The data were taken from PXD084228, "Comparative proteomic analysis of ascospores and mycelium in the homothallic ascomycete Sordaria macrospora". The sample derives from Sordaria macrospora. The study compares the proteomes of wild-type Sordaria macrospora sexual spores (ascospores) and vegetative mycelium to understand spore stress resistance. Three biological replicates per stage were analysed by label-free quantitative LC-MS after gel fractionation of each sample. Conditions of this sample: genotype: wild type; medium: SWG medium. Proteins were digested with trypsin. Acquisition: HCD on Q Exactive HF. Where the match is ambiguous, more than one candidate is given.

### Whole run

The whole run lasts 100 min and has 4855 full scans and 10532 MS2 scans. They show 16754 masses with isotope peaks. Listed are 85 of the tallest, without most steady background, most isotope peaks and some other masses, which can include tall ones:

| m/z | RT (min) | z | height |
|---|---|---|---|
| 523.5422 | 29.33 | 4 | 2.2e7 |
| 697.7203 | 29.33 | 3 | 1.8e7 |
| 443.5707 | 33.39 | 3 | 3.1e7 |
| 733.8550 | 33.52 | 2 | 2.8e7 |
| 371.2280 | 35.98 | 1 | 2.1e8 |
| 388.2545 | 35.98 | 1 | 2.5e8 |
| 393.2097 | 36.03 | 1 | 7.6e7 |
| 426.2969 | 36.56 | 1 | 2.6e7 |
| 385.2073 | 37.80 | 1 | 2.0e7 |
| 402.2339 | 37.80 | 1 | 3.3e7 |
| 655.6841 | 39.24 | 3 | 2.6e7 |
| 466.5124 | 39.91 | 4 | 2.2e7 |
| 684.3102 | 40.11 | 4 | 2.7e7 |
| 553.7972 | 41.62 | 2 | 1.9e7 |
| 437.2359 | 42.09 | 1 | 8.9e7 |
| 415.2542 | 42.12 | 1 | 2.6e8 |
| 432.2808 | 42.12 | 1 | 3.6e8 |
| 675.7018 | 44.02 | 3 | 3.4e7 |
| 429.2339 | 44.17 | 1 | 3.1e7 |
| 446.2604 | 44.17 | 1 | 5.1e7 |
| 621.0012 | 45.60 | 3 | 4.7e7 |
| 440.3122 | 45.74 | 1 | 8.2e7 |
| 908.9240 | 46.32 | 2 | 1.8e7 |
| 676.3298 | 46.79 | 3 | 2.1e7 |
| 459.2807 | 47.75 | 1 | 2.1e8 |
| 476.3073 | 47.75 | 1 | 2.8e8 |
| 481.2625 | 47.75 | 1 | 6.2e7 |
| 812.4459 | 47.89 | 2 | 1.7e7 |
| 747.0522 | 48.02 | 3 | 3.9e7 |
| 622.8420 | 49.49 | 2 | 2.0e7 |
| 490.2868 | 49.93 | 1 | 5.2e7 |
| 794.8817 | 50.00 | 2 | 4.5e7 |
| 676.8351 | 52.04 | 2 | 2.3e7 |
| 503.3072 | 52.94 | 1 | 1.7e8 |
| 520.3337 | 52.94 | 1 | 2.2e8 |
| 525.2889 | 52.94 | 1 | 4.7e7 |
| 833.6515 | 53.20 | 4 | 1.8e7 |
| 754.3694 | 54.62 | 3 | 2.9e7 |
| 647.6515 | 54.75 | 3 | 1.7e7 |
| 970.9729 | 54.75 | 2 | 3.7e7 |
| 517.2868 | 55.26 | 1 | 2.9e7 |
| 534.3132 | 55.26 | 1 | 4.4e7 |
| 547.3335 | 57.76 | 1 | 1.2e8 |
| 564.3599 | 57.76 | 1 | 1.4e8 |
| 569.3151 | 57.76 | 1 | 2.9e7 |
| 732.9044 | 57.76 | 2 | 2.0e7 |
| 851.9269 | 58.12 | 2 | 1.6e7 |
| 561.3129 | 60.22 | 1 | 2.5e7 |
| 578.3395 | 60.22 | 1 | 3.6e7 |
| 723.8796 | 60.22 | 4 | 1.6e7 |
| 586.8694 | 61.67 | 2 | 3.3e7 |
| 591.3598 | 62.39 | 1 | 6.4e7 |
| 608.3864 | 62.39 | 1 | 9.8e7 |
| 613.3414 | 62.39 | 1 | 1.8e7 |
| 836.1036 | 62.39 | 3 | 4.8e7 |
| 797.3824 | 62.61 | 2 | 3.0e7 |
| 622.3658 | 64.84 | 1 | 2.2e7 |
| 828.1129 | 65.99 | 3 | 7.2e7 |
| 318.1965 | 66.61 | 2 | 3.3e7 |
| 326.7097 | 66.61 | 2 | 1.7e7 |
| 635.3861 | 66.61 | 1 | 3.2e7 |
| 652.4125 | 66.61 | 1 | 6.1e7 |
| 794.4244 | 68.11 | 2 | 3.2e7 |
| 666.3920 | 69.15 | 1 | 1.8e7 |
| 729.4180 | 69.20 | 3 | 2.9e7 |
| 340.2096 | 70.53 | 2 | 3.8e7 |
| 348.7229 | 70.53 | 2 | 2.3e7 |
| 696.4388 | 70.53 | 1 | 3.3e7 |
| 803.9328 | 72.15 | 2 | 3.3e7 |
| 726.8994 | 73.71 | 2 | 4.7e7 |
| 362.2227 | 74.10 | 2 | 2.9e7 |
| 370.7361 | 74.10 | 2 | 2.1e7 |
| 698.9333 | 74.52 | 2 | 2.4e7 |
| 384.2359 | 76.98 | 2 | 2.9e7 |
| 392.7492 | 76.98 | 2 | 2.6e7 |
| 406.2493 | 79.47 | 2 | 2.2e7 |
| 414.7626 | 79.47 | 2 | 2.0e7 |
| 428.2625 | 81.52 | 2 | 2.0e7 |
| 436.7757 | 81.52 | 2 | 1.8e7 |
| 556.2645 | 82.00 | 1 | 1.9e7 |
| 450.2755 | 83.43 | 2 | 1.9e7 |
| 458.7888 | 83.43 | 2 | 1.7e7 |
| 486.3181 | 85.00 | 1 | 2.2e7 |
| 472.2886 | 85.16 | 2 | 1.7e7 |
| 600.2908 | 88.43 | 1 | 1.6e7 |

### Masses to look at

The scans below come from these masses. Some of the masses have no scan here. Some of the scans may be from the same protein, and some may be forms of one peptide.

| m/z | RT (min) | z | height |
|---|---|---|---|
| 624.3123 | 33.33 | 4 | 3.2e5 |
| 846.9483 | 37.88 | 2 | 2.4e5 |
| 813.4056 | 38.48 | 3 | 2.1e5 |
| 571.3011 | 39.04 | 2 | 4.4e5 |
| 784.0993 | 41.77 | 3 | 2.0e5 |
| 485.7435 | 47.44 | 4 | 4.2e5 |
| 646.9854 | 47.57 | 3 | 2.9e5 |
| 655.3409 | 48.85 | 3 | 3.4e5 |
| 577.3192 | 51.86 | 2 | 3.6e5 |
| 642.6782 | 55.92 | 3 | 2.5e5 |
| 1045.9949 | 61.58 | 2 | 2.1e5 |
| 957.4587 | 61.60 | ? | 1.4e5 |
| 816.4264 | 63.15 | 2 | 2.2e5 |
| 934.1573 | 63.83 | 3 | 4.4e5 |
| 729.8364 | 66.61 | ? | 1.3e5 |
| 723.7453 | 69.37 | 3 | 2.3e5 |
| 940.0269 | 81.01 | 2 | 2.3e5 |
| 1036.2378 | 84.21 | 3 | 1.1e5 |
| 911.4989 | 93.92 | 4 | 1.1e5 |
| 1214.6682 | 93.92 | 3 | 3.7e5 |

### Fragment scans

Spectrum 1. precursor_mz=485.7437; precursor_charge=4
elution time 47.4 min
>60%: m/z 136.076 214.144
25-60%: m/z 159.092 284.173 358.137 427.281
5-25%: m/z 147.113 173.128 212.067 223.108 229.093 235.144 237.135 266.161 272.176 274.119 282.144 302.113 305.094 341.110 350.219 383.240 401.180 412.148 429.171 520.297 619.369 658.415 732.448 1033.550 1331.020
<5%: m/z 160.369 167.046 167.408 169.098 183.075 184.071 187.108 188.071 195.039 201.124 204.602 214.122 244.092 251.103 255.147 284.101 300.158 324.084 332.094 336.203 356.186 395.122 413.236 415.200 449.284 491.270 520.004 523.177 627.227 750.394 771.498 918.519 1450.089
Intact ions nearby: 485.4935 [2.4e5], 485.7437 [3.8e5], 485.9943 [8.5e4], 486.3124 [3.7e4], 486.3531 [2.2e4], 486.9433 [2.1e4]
Leading candidate: NNEAQSYVDWLVHVHK selected as M+1 (almost certain)
Protein: Uncharacterized protein (SMACR_05922, A0A8S9A0C2)
Peaks accounted for: {"y1": 147.113, "y2": 284.173, "y3": 383.240, "y4": 520.297, "y5": 619.369, "y6": 732.448, "y7": 918.519, "y8": 1033.550, "b2": 229.093, "b3": 358.137, "b4": 429.171, "y2-H2O": 266.161, "b2-NH3": 212.067, "b3-NH3": 341.110, "b4-NH3": 412.148, "b6-NH3": 627.227, "a4": 401.180, "internal-SY-CO": 223.108, "internal-VH": 237.135, "internal-NE": 244.092, "internal-SY": 251.103, "internal-DW-CO": 274.119, "internal-DW": 302.113, "internal-VHV": 336.203, "internal-LVH": 350.219, "internal-DWL": 415.200, "internal-LVHV": 449.284, "imm Y": 136.076, "imm W": 159.092}

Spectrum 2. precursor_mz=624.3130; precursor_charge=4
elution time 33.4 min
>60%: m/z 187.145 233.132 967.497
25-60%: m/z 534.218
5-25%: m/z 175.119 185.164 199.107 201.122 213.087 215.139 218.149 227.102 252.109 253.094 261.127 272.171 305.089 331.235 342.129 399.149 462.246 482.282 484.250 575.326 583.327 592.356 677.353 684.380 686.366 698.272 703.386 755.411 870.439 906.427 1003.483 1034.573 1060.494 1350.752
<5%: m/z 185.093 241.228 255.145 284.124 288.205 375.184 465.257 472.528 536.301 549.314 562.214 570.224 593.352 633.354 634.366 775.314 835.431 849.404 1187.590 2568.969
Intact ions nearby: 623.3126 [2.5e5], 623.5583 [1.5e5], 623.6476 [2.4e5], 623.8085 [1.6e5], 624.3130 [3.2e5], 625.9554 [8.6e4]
Leading candidate: M[Oxidation]IPLHNLQPEDGYPDATTGHLR selected as M+3 (highly likely)
Protein: Uncharacterized protein (SMACR_05922, A0A8S9A0C2)
Peaks accounted for: {"y1": 175.119, "y2": 288.205, "y4": 482.282, "y5": 583.327, "y6": 684.380, "y7": 755.411, "y8": 870.439, "y9": 967.497, "y9^2": 484.250, "y11": 1187.590, "b2": 261.127, "y4-NH3": 465.257, "a2": 233.132, "internal-PDA": 284.124, "internal-PED": 342.129, "internal-PEDG": 399.149, "internal-PLHN": 462.246, "internal-PEDGY": 562.214, "internal-PLHNL": 575.326, "internal-PLHNLQ": 703.386}

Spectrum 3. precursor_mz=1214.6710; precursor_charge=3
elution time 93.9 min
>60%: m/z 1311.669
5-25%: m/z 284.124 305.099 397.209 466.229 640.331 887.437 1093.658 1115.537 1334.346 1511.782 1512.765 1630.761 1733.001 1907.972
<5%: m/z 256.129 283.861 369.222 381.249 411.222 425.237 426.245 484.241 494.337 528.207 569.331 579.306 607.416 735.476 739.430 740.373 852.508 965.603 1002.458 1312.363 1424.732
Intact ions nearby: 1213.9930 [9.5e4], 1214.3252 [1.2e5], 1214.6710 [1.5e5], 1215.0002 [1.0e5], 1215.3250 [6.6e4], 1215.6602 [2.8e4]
Leading candidate: STGLPLGLLLQPLAETQPGELSIPVLDFGEQGPPR selected as M+2 (highly likely)
Protein: Uncharacterized protein (SMACR_05922, A0A8S9A0C2)
Peaks accounted for: {"y3": 369.222, "y4": 426.245, "y7": 740.373, "y8": 887.437, "y9": 1002.458, "y10": 1115.537, "y12": 1311.669, "y13": 1424.732, "y14": 1511.782, "y18": 1907.972, "b6": 569.331, "b8": 739.430, "b9": 852.508, "b10": 965.603, "b11": 1093.658, "b17": 1733.001, "internal-PGE": 284.124, "internal-GLPL": 381.249, "internal-PGEL": 397.209, "internal-PLAE": 411.222, "internal-PVLD": 425.237, "internal-PGELS": 484.241, "internal-PLGLLL": 607.416, "internal-PLAETQ": 640.331}

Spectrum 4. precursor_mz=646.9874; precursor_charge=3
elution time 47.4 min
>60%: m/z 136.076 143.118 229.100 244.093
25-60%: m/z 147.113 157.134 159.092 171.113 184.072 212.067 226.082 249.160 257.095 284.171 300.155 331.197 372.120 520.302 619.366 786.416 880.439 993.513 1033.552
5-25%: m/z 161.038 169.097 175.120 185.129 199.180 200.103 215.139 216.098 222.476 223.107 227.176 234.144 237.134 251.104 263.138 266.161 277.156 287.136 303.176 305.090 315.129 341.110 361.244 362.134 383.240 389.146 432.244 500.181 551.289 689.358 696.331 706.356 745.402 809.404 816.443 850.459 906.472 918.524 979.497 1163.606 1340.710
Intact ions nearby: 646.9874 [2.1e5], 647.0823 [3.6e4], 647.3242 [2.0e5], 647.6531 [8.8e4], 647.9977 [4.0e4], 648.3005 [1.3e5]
Leading candidate: NNEAQSYVDWLVHVHK (highly likely)
Protein: Uncharacterized protein (SMACR_05922, A0A8S9A0C2)
Peaks accounted for: {"y1": 147.113, "y2": 284.171, "y3": 383.240, "y4": 520.302, "y5": 619.366, "y7": 918.524, "y8": 1033.552, "y2-H2O": 266.161, "b2-NH3": 212.067, "b3-NH3": 341.110, "internal-AQS": 287.136, "internal-NEA": 315.129, "imm Y": 136.076, "imm W": 159.092}

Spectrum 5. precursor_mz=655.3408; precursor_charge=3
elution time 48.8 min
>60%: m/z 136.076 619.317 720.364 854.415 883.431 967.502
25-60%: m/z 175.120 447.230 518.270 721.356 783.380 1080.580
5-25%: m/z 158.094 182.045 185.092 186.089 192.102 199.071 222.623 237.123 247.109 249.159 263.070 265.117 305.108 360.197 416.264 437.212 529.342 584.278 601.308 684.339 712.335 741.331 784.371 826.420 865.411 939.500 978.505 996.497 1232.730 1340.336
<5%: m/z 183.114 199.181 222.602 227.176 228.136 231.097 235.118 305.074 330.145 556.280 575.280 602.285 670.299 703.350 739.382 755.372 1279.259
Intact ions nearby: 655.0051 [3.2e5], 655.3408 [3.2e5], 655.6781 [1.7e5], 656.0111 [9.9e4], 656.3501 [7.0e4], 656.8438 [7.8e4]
Leading candidate: LDAHFQAALLYTTASGQR selected as M+1 (almost certain)
Protein: Uncharacterized protein (SMACR_05922, A0A8S9A0C2)
Peaks accounted for: {"y1": 175.120, "y3": 360.197, "y4": 447.230, "y5": 518.270, "y6": 619.317, "y7": 720.364, "y8": 883.431, "y9": 996.497, "b4": 437.212, "b5": 584.278, "b6": 712.335, "b7": 783.380, "b8": 854.415, "b9": 967.502, "b10": 1080.580, "y1-NH3": 158.094, "y6-H2O": 601.308, "y6-NH3": 602.285, "y7-NH3": 703.350, "y8-H2O": 865.411, "y9-H2O": 978.505, "a8": 826.420, "a9": 939.500, "internal-GQ": 186.089, "internal-LL-CO": 199.181, "internal-LL": 227.176, "internal-YT-CO": 237.123, "internal-YT-H2O": 247.109, "internal-YT": 265.117, "imm Y": 136.076}

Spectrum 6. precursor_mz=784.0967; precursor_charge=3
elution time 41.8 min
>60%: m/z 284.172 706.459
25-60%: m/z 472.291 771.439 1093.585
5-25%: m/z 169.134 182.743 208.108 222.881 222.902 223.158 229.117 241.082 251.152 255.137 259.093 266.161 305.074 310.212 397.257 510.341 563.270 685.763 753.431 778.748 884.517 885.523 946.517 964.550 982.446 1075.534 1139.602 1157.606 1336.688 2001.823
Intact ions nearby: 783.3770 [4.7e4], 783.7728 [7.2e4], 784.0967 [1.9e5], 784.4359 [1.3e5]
Leading candidate: KPFVPTTIEGSVEEEPVIIHK selected as M+1 (almost certain)
Protein: PPM-type phosphatase domain-containing protein (SMACR_12795, A0A8S8ZX56)
Peaks accounted for: {"y2": 284.172, "y3": 397.257, "y4": 510.341, "y6": 706.459, "y8": 964.550, "y9": 1093.585, "y12": 1336.688, "b4": 472.291, "b7": 771.439, "b8": 884.517, "b11": 1157.606, "y2-H2O": 266.161, "y8-H2O": 946.517, "b7-H2O": 753.431, "b11-H2O": 1139.602, "internal-VE": 229.117, "internal-EE-H2O": 241.082, "internal-IH": 251.152, "internal-EE": 259.093, "internal-PVI": 310.212, "b8 M+1": 885.523}

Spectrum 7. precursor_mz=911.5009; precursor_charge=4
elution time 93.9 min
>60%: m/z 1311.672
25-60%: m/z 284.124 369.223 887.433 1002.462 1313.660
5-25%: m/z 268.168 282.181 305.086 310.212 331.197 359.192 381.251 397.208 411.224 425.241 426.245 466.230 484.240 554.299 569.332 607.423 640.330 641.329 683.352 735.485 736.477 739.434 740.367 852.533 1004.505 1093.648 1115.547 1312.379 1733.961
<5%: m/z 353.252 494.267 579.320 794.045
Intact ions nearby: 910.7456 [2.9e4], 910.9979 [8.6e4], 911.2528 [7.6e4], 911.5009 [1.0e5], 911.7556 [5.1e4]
Leading candidate: STGLPLGLLLQPLAETQPGELSIPVLDFGEQGPPR selected as M+3 (highly likely) or STGLPLGLLLQPLAETQ[Deamidated]PGELSIPVLDFGEQGPPR selected as M+2 (less likely)
The 1 Da shift has two readings: isotope or deamidation.
Protein: Uncharacterized protein (SMACR_05922, A0A8S9A0C2)
Fragments explained for the first candidate: {"y3": 369.223, "y4": 426.245, "y5": 554.299, "y6": 683.352, "y7": 740.367, "y8": 887.433, "y9": 1002.462, "y10": 1115.547, "y12": 1311.672, "b4": 359.192, "b6": 569.332, "b8": 739.434, "b11": 1093.648, "a4": 331.197, "internal-PLA": 282.181, "internal-PGE": 284.124, "internal-IPV": 310.212, "internal-GLPL": 381.251, "internal-PGEL": 397.208, "internal-PLAE": 411.224, "internal-PVLD": 425.241, "internal-PGELS": 484.240, "internal-PLAETQ": 640.330, "internal-PLAETQ M+1": 641.329}

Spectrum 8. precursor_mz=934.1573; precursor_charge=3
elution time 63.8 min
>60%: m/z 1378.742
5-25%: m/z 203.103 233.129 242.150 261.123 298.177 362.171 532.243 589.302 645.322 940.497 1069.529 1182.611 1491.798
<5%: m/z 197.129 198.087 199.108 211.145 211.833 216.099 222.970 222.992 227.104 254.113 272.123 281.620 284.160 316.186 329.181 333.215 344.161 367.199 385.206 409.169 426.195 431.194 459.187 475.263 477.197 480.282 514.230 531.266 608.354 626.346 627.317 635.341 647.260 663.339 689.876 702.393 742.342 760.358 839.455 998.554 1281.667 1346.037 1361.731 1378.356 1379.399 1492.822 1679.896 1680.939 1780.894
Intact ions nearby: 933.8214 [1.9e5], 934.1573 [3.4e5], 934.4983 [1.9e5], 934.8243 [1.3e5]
Leading candidate: TTLQSLDPYTSTIPVLETHLNAQTR selected as M+1 (almost certain)
Protein: Uncharacterized protein (SMACR_05922, A0A8S9A0C2)
Peaks accounted for: {"y4": 475.263, "y5": 589.302, "y6": 702.393, "y7": 839.455, "y8": 940.497, "y9": 1069.529, "y10": 1182.611, "y11": 1281.667, "y12": 1378.742, "y12^2": 689.876, "y13": 1491.798, "y15": 1679.896, "b2": 203.103, "b3": 316.186, "y12-NH3": 1361.731, "b3-H2O": 298.177, "b6-H2O": 626.346, "internal-PV": 197.129, "internal-QS-H2O": 198.087, "internal-IP": 211.145, "internal-QS": 216.099, "internal-PY-CO": 233.129, "internal-LQ": 242.150, "internal-PY": 261.123, "internal-LQS": 329.181, "internal-PYT-H2O": 344.161, "internal-PYT": 362.171, "internal-DPYT": 477.197, "internal-PYTSTI": 663.339}

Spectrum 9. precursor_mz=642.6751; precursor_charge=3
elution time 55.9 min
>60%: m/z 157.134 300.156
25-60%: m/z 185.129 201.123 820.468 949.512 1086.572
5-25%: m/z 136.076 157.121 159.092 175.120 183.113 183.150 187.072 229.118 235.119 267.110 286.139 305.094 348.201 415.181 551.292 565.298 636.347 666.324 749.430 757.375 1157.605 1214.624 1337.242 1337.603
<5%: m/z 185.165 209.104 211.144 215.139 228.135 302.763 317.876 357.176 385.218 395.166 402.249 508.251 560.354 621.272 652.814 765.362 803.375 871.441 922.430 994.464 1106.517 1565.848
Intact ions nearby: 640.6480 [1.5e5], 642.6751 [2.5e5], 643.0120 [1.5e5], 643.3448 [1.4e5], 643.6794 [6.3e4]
Leading candidate: ALDLGELGAHEALAYNLR (almost certain)
Protein: TOM70 protein (SMACR_07824, A0A8S8ZQ78)
Peaks accounted for: {"y1": 175.120, "y3": 402.249, "y5": 636.347, "y6": 749.430, "y7": 820.468, "y8": 949.512, "y9": 1086.572, "y10": 1157.605, "y11": 1214.624, "y16^2": 871.441, "b2": 185.129, "b3": 300.156, "y3-NH3": 385.218, "a2": 157.134, "internal-GE": 187.072, "internal-LD-CO": 201.123, "internal-AH": 209.104, "internal-NL": 228.135, "internal-LD": 229.118, "internal-HE": 267.110, "internal-DLG": 286.139, "internal-GELG": 357.176, "internal-GAHE": 395.166, "internal-DLGE": 415.181, "imm Y": 136.076}

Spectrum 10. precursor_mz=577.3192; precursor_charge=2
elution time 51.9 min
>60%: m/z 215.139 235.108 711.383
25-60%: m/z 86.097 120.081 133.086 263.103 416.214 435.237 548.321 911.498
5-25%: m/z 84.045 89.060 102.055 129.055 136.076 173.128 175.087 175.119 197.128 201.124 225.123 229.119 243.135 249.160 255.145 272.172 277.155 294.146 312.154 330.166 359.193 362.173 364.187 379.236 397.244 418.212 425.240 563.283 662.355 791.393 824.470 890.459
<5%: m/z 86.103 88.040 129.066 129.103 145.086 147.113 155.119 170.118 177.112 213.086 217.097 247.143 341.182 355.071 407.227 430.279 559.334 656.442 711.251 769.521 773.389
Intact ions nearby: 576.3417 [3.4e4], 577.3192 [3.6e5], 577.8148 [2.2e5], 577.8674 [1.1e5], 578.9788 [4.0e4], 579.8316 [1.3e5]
Leading candidate: ELSLYLYPR (almost certain)
Protein: Uncharacterized protein (SMACR_05922, A0A8S9A0C2)
Peaks accounted for: {"y1": 175.119, "y2": 272.172, "y3": 435.237, "y4": 548.321, "y5": 711.383, "y6": 824.470, "y7": 911.498, "b2": 243.135, "b3": 330.166, "y2-NH3": 255.145, "y3-NH3": 418.212, "b2-H2O": 225.123, "b3-H2O": 312.154, "b4-H2O": 425.240, "a1": 102.055, "a2": 215.139, "internal-LS-CO": 173.128, "internal-LS": 201.124, "internal-LY-CO": 249.160, "internal-LY": 277.155, "internal-SLY": 364.187, "imm E-H2O": 84.045, "imm L/I": 86.097, "imm Y": 136.076}
Probable second peptide in the scan: DFVEVFGPDK (2+, m/z 576.78): y1 147.113, b2 263.103, y3 359.193, b3 362.173, y4 416.214, y5 563.283, y6 662.355, y7 791.393, y8 890.459

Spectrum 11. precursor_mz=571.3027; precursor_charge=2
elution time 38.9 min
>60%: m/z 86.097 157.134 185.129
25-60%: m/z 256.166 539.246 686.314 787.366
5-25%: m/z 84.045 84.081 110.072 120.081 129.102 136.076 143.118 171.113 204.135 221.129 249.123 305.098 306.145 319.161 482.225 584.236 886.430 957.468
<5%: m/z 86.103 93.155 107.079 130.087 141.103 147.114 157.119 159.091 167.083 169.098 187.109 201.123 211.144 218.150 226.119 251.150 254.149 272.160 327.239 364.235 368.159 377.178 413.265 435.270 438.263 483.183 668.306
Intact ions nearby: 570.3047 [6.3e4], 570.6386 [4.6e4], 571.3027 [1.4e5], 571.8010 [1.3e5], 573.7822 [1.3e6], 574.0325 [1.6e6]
Leading candidate: ALAVTFGYDGK (almost certain)
Protein: Uncharacterized protein (SMACR_05922, A0A8S9A0C2)
Peaks accounted for: {"y1": 147.114, "y2": 204.135, "y3": 319.161, "y4": 482.225, "y5": 539.246, "y6": 686.314, "y7": 787.366, "y8": 886.430, "y9": 957.468, "b2": 185.129, "b3": 256.166, "y1-H2O": 129.102, "y1-NH3": 130.087, "y2-NH3": 187.109, "y6-H2O": 668.306, "a2": 157.134, "internal-AV-CO": 143.118, "internal-AV": 171.113, "internal-VT": 201.123, "internal-TF-CO": 221.129, "internal-TF": 249.123, "internal-AVT-H2O": 254.149, "internal-AVT": 272.160, "internal-TFG": 306.145, "internal-FGY": 368.159, "imm K-NH3": 84.081, "imm L/I": 86.097, "imm F": 120.081, "imm Y": 136.076}

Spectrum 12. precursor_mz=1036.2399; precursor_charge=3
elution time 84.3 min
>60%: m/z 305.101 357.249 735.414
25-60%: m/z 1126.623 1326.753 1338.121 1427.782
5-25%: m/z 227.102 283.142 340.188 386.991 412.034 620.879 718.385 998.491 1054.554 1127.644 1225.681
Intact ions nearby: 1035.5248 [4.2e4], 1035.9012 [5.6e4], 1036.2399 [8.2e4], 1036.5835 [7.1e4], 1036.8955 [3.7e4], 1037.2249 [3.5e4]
Leading candidate: KNPNAPIPELLDQTFTTVDVELEALPLK selected as M+1 (about even)
Protein: PPM-type phosphatase domain-containing protein (SMACR_12795, A0A8S8ZX56), if the peptide is right
Peaks accounted for: {"y3": 357.249, "y10": 1126.623, "y11": 1225.681, "y12": 1326.753, "y13": 1427.782, "b7": 735.414, "b7-NH3": 718.385, "internal-PE": 227.102}

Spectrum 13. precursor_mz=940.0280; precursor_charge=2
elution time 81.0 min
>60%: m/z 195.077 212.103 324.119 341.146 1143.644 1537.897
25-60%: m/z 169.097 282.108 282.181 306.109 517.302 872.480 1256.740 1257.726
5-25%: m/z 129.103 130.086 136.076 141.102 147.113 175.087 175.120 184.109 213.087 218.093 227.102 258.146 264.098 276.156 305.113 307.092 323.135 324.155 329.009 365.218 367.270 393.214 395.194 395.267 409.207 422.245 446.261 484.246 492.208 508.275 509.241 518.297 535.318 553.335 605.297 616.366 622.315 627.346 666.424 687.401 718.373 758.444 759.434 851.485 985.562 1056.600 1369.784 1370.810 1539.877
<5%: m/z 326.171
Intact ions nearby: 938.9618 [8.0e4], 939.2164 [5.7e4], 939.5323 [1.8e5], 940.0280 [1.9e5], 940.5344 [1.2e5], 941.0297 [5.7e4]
Leading candidate: NPEPALLSALNAAVAGLEK selected as M+1 (almost certain)
Protein: Uncharacterized protein (SMACR_05922, A0A8S9A0C2)
Peaks accounted for: {"y1": 147.113, "y2": 276.156, "y4": 446.261, "y5": 517.302, "y6": 616.366, "y7": 687.401, "y8": 758.444, "y9": 872.480, "y10": 985.562, "y11": 1056.600, "y12": 1143.644, "y13": 1256.740, "y14": 1369.784, "y16": 1537.897, "b2": 212.103, "b3": 341.146, "b5": 509.241, "b6": 622.315, "y1-H2O": 129.103, "y1-NH3": 130.086, "y2-H2O": 258.146, "b2-NH3": 195.077, "b3-H2O": 323.135, "b3-NH3": 324.119, "b5-NH3": 492.208, "b6-NH3": 605.297, "b7-NH3": 718.373, "a2": 184.109, "internal-PA-CO": 141.102, "internal-PA": 169.097, "internal-PE": 227.102, "internal-PAL": 282.181, "internal-PEP": 324.155, "internal-PEPA": 395.194, "internal-PALL": 395.267, "internal-PEPAL": 508.275, "internal-PALLSA": 553.335}

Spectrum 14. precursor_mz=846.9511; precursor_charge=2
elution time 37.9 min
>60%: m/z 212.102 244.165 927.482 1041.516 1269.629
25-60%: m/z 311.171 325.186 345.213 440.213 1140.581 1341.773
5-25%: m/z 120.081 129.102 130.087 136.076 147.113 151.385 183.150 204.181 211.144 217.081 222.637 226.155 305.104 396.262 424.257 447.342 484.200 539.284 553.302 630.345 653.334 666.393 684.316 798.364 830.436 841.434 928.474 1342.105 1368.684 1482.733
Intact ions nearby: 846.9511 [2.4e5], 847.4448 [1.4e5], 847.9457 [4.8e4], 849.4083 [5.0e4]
Leading candidate: LPNVEVNPAEGEVTPK (almost certain)
Protein: Glycosyl transferase CAP10 domain-containing protein (SMACR_03554, A0A8S9A2T6)
Peaks accounted for: {"y1": 147.113, "y2": 244.165, "y3": 345.213, "y6": 630.345, "y8": 830.436, "y9": 927.482, "y10": 1041.516, "y11": 1140.581, "y12": 1269.629, "y13": 1368.684, "y14": 1482.733, "b2": 211.144, "b3": 325.186, "b4": 424.257, "b5": 553.302, "y1-H2O": 129.102, "y1-NH3": 130.087, "y2-H2O": 226.155, "a2": 183.150, "a4": 396.262, "internal-PN": 212.102, "internal-PNV": 311.171, "internal-PNVE": 440.213, "internal-PAEGE": 484.200, "internal-PNVEV": 539.284}

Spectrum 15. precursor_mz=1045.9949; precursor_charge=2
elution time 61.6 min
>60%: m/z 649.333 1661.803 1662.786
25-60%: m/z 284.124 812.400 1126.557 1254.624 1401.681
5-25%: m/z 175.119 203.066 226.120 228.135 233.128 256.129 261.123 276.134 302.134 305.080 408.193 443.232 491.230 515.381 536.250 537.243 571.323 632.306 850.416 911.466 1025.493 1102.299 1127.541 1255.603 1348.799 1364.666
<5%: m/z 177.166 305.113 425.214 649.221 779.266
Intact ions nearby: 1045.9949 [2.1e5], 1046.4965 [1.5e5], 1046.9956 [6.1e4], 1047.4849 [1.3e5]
Leading candidate: DSVQPYFQTNVYPTFER (almost certain)
Protein: Uncharacterized protein (SMACR_05922, A0A8S9A0C2)
Peaks accounted for: {"y1": 175.119, "y5": 649.333, "y6": 812.400, "y7": 911.466, "y8": 1025.493, "y9": 1126.557, "y10": 1254.624, "y11": 1401.681, "y13": 1661.803, "b2": 203.066, "b3": 302.134, "y5-NH3": 632.306, "b3-H2O": 284.124, "internal-QP": 226.120, "internal-VQ": 228.135, "internal-PY-CO": 233.128, "internal-PY": 261.123, "internal-FQ": 276.134, "internal-PYF": 408.193, "internal-FQTN": 491.230, "internal-QPYF": 536.250}

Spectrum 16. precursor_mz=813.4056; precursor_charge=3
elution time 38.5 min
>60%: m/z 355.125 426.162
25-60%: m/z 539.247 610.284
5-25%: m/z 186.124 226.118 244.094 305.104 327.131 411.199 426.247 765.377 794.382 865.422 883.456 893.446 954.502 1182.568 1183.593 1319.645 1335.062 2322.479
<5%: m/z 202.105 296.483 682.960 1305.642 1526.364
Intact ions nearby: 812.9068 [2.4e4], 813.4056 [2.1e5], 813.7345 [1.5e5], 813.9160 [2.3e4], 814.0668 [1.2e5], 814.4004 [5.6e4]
Leading candidate: [Gln->pyro-Glu]-QDQALAVPQGQHNNAAGESLPGPR (highly likely)
Protein: PPM-type phosphatase domain-containing protein (SMACR_12795, A0A8S8ZX56)
Peaks accounted for: {"y4": 426.247, "y9": 883.456, "y10": 954.502, "y13": 1319.645, "y17^2": 865.422, "b3": 355.125, "b4": 426.162, "b5": 539.247, "b6": 610.284, "a3": 327.131, "internal-PQ": 226.118, "internal-DQ": 244.094, "internal-PQGQ": 411.199}

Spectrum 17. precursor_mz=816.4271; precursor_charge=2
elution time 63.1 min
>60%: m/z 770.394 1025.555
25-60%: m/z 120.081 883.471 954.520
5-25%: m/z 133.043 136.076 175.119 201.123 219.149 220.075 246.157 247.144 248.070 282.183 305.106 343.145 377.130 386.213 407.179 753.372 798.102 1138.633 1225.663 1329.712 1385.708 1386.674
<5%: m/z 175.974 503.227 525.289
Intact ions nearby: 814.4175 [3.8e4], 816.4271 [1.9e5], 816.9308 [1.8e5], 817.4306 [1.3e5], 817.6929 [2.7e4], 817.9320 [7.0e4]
Leading candidate: VFC[Carbamidomethyl]SLAALPTWGPGR (almost certain)
Protein: Uncharacterized protein (SMACR_05922, A0A8S9A0C2)
Peaks accounted for: {"y1": 175.119, "y4": 386.213, "y7": 770.394, "y8": 883.471, "y9": 954.520, "y10": 1025.555, "y11": 1138.633, "y12": 1225.663, "y13": 1385.708, "b2": 247.144, "b3": 407.179, "y7-NH3": 753.372, "a2": 219.149, "internal-SL": 201.123, "internal-C[Carbamidomethyl]S-CO": 220.075, "internal-C[Carbamidomethyl]S": 248.070, "internal-ALP": 282.183, "imm F": 120.081, "imm C(cam)": 133.043}

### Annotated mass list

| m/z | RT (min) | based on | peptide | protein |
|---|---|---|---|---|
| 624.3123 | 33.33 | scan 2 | M[Oxidation]IPLHNLQPEDGYPDATTGHLR selected as M+3 | Uncharacterized protein (A0A8S9A0C2) |
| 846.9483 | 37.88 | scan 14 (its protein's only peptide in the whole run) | LPNVEVNPAEGEVTPK | Glycosyl transferase CAP10 domain-containing protein (A0A8S9A2T6) (rests on one peptide) |
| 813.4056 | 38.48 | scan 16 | [Gln->pyro-Glu]-QDQALAVPQGQHNNAAGESLPGPR | PPM-type phosphatase domain-containing protein (A0A8S8ZX56) |
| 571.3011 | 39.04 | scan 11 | ALAVTFGYDGK | Uncharacterized protein (A0A8S9A0C2) |
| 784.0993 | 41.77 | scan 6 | KPFVPTTIEGSVEEEPVIIHK selected as M+1 | PPM-type phosphatase domain-containing protein (A0A8S8ZX56) |
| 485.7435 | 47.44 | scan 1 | NNEAQSYVDWLVHVHK selected as M+1 | Uncharacterized protein (A0A8S9A0C2) |
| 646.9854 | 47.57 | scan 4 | NNEAQSYVDWLVHVHK | Uncharacterized protein (A0A8S9A0C2) |
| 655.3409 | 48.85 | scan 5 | LDAHFQAALLYTTASGQR selected as M+1 | Uncharacterized protein (A0A8S9A0C2) |
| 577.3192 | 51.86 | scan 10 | ELSLYLYPR | Uncharacterized protein (A0A8S9A0C2) |
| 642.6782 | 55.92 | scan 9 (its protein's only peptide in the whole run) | ALDLGELGAHEALAYNLR | TOM70 protein (A0A8S8ZQ78) (rests on one peptide) |
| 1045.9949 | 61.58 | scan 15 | DSVQPYFQTNVYPTFER | Uncharacterized protein (A0A8S9A0C2) |
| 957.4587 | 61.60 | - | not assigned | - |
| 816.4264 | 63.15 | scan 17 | VFC[Carbamidomethyl]SLAALPTWGPGR | Uncharacterized protein (A0A8S9A0C2) |
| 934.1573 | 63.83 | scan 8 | TTLQSLDPYTSTIPVLETHLNAQTR selected as M+1 | Uncharacterized protein (A0A8S9A0C2) |
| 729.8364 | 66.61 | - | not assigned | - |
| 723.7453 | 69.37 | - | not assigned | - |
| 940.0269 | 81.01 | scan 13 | NPEPALLSALNAAVAGLEK selected as M+1 | Uncharacterized protein (A0A8S9A0C2) |
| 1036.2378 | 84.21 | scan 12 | KNPNAPIPELLDQTFTTVDVELEALPLK selected as M+1 (uncertain) | PPM-type phosphatase domain-containing protein (A0A8S8ZX56), if the peptide is right |
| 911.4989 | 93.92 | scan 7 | STGLPLGLLLQPLAETQPGELSIPVLDFGEQGPPR selected as M+3 | Uncharacterized protein (A0A8S9A0C2) |
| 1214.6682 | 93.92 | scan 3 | STGLPLGLLLQPLAETQPGELSIPVLDFGEQGPPR selected as M+2 | Uncharacterized protein (A0A8S9A0C2) |

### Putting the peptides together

- Scans 1, 2, 3, 4, 5, 7, 8, 10, 11, 13, 15 and 17: 10 peptides of Uncharacterized protein (SMACR_05922, A0A8S9A0C2). These scans cover residues 246-262, 301-335, 534-552, 557-571, 708-718, 723-740, 864-894, 942-966 and 1006-1021 of its 1053 residues.
- Scans 6 and 16: 2 peptides of PPM-type phosphatase domain-containing protein (SMACR_12795, A0A8S8ZX56). These scans cover residues 131-154 and 576-596 of its 623 residues. Scan 12 may belong here too.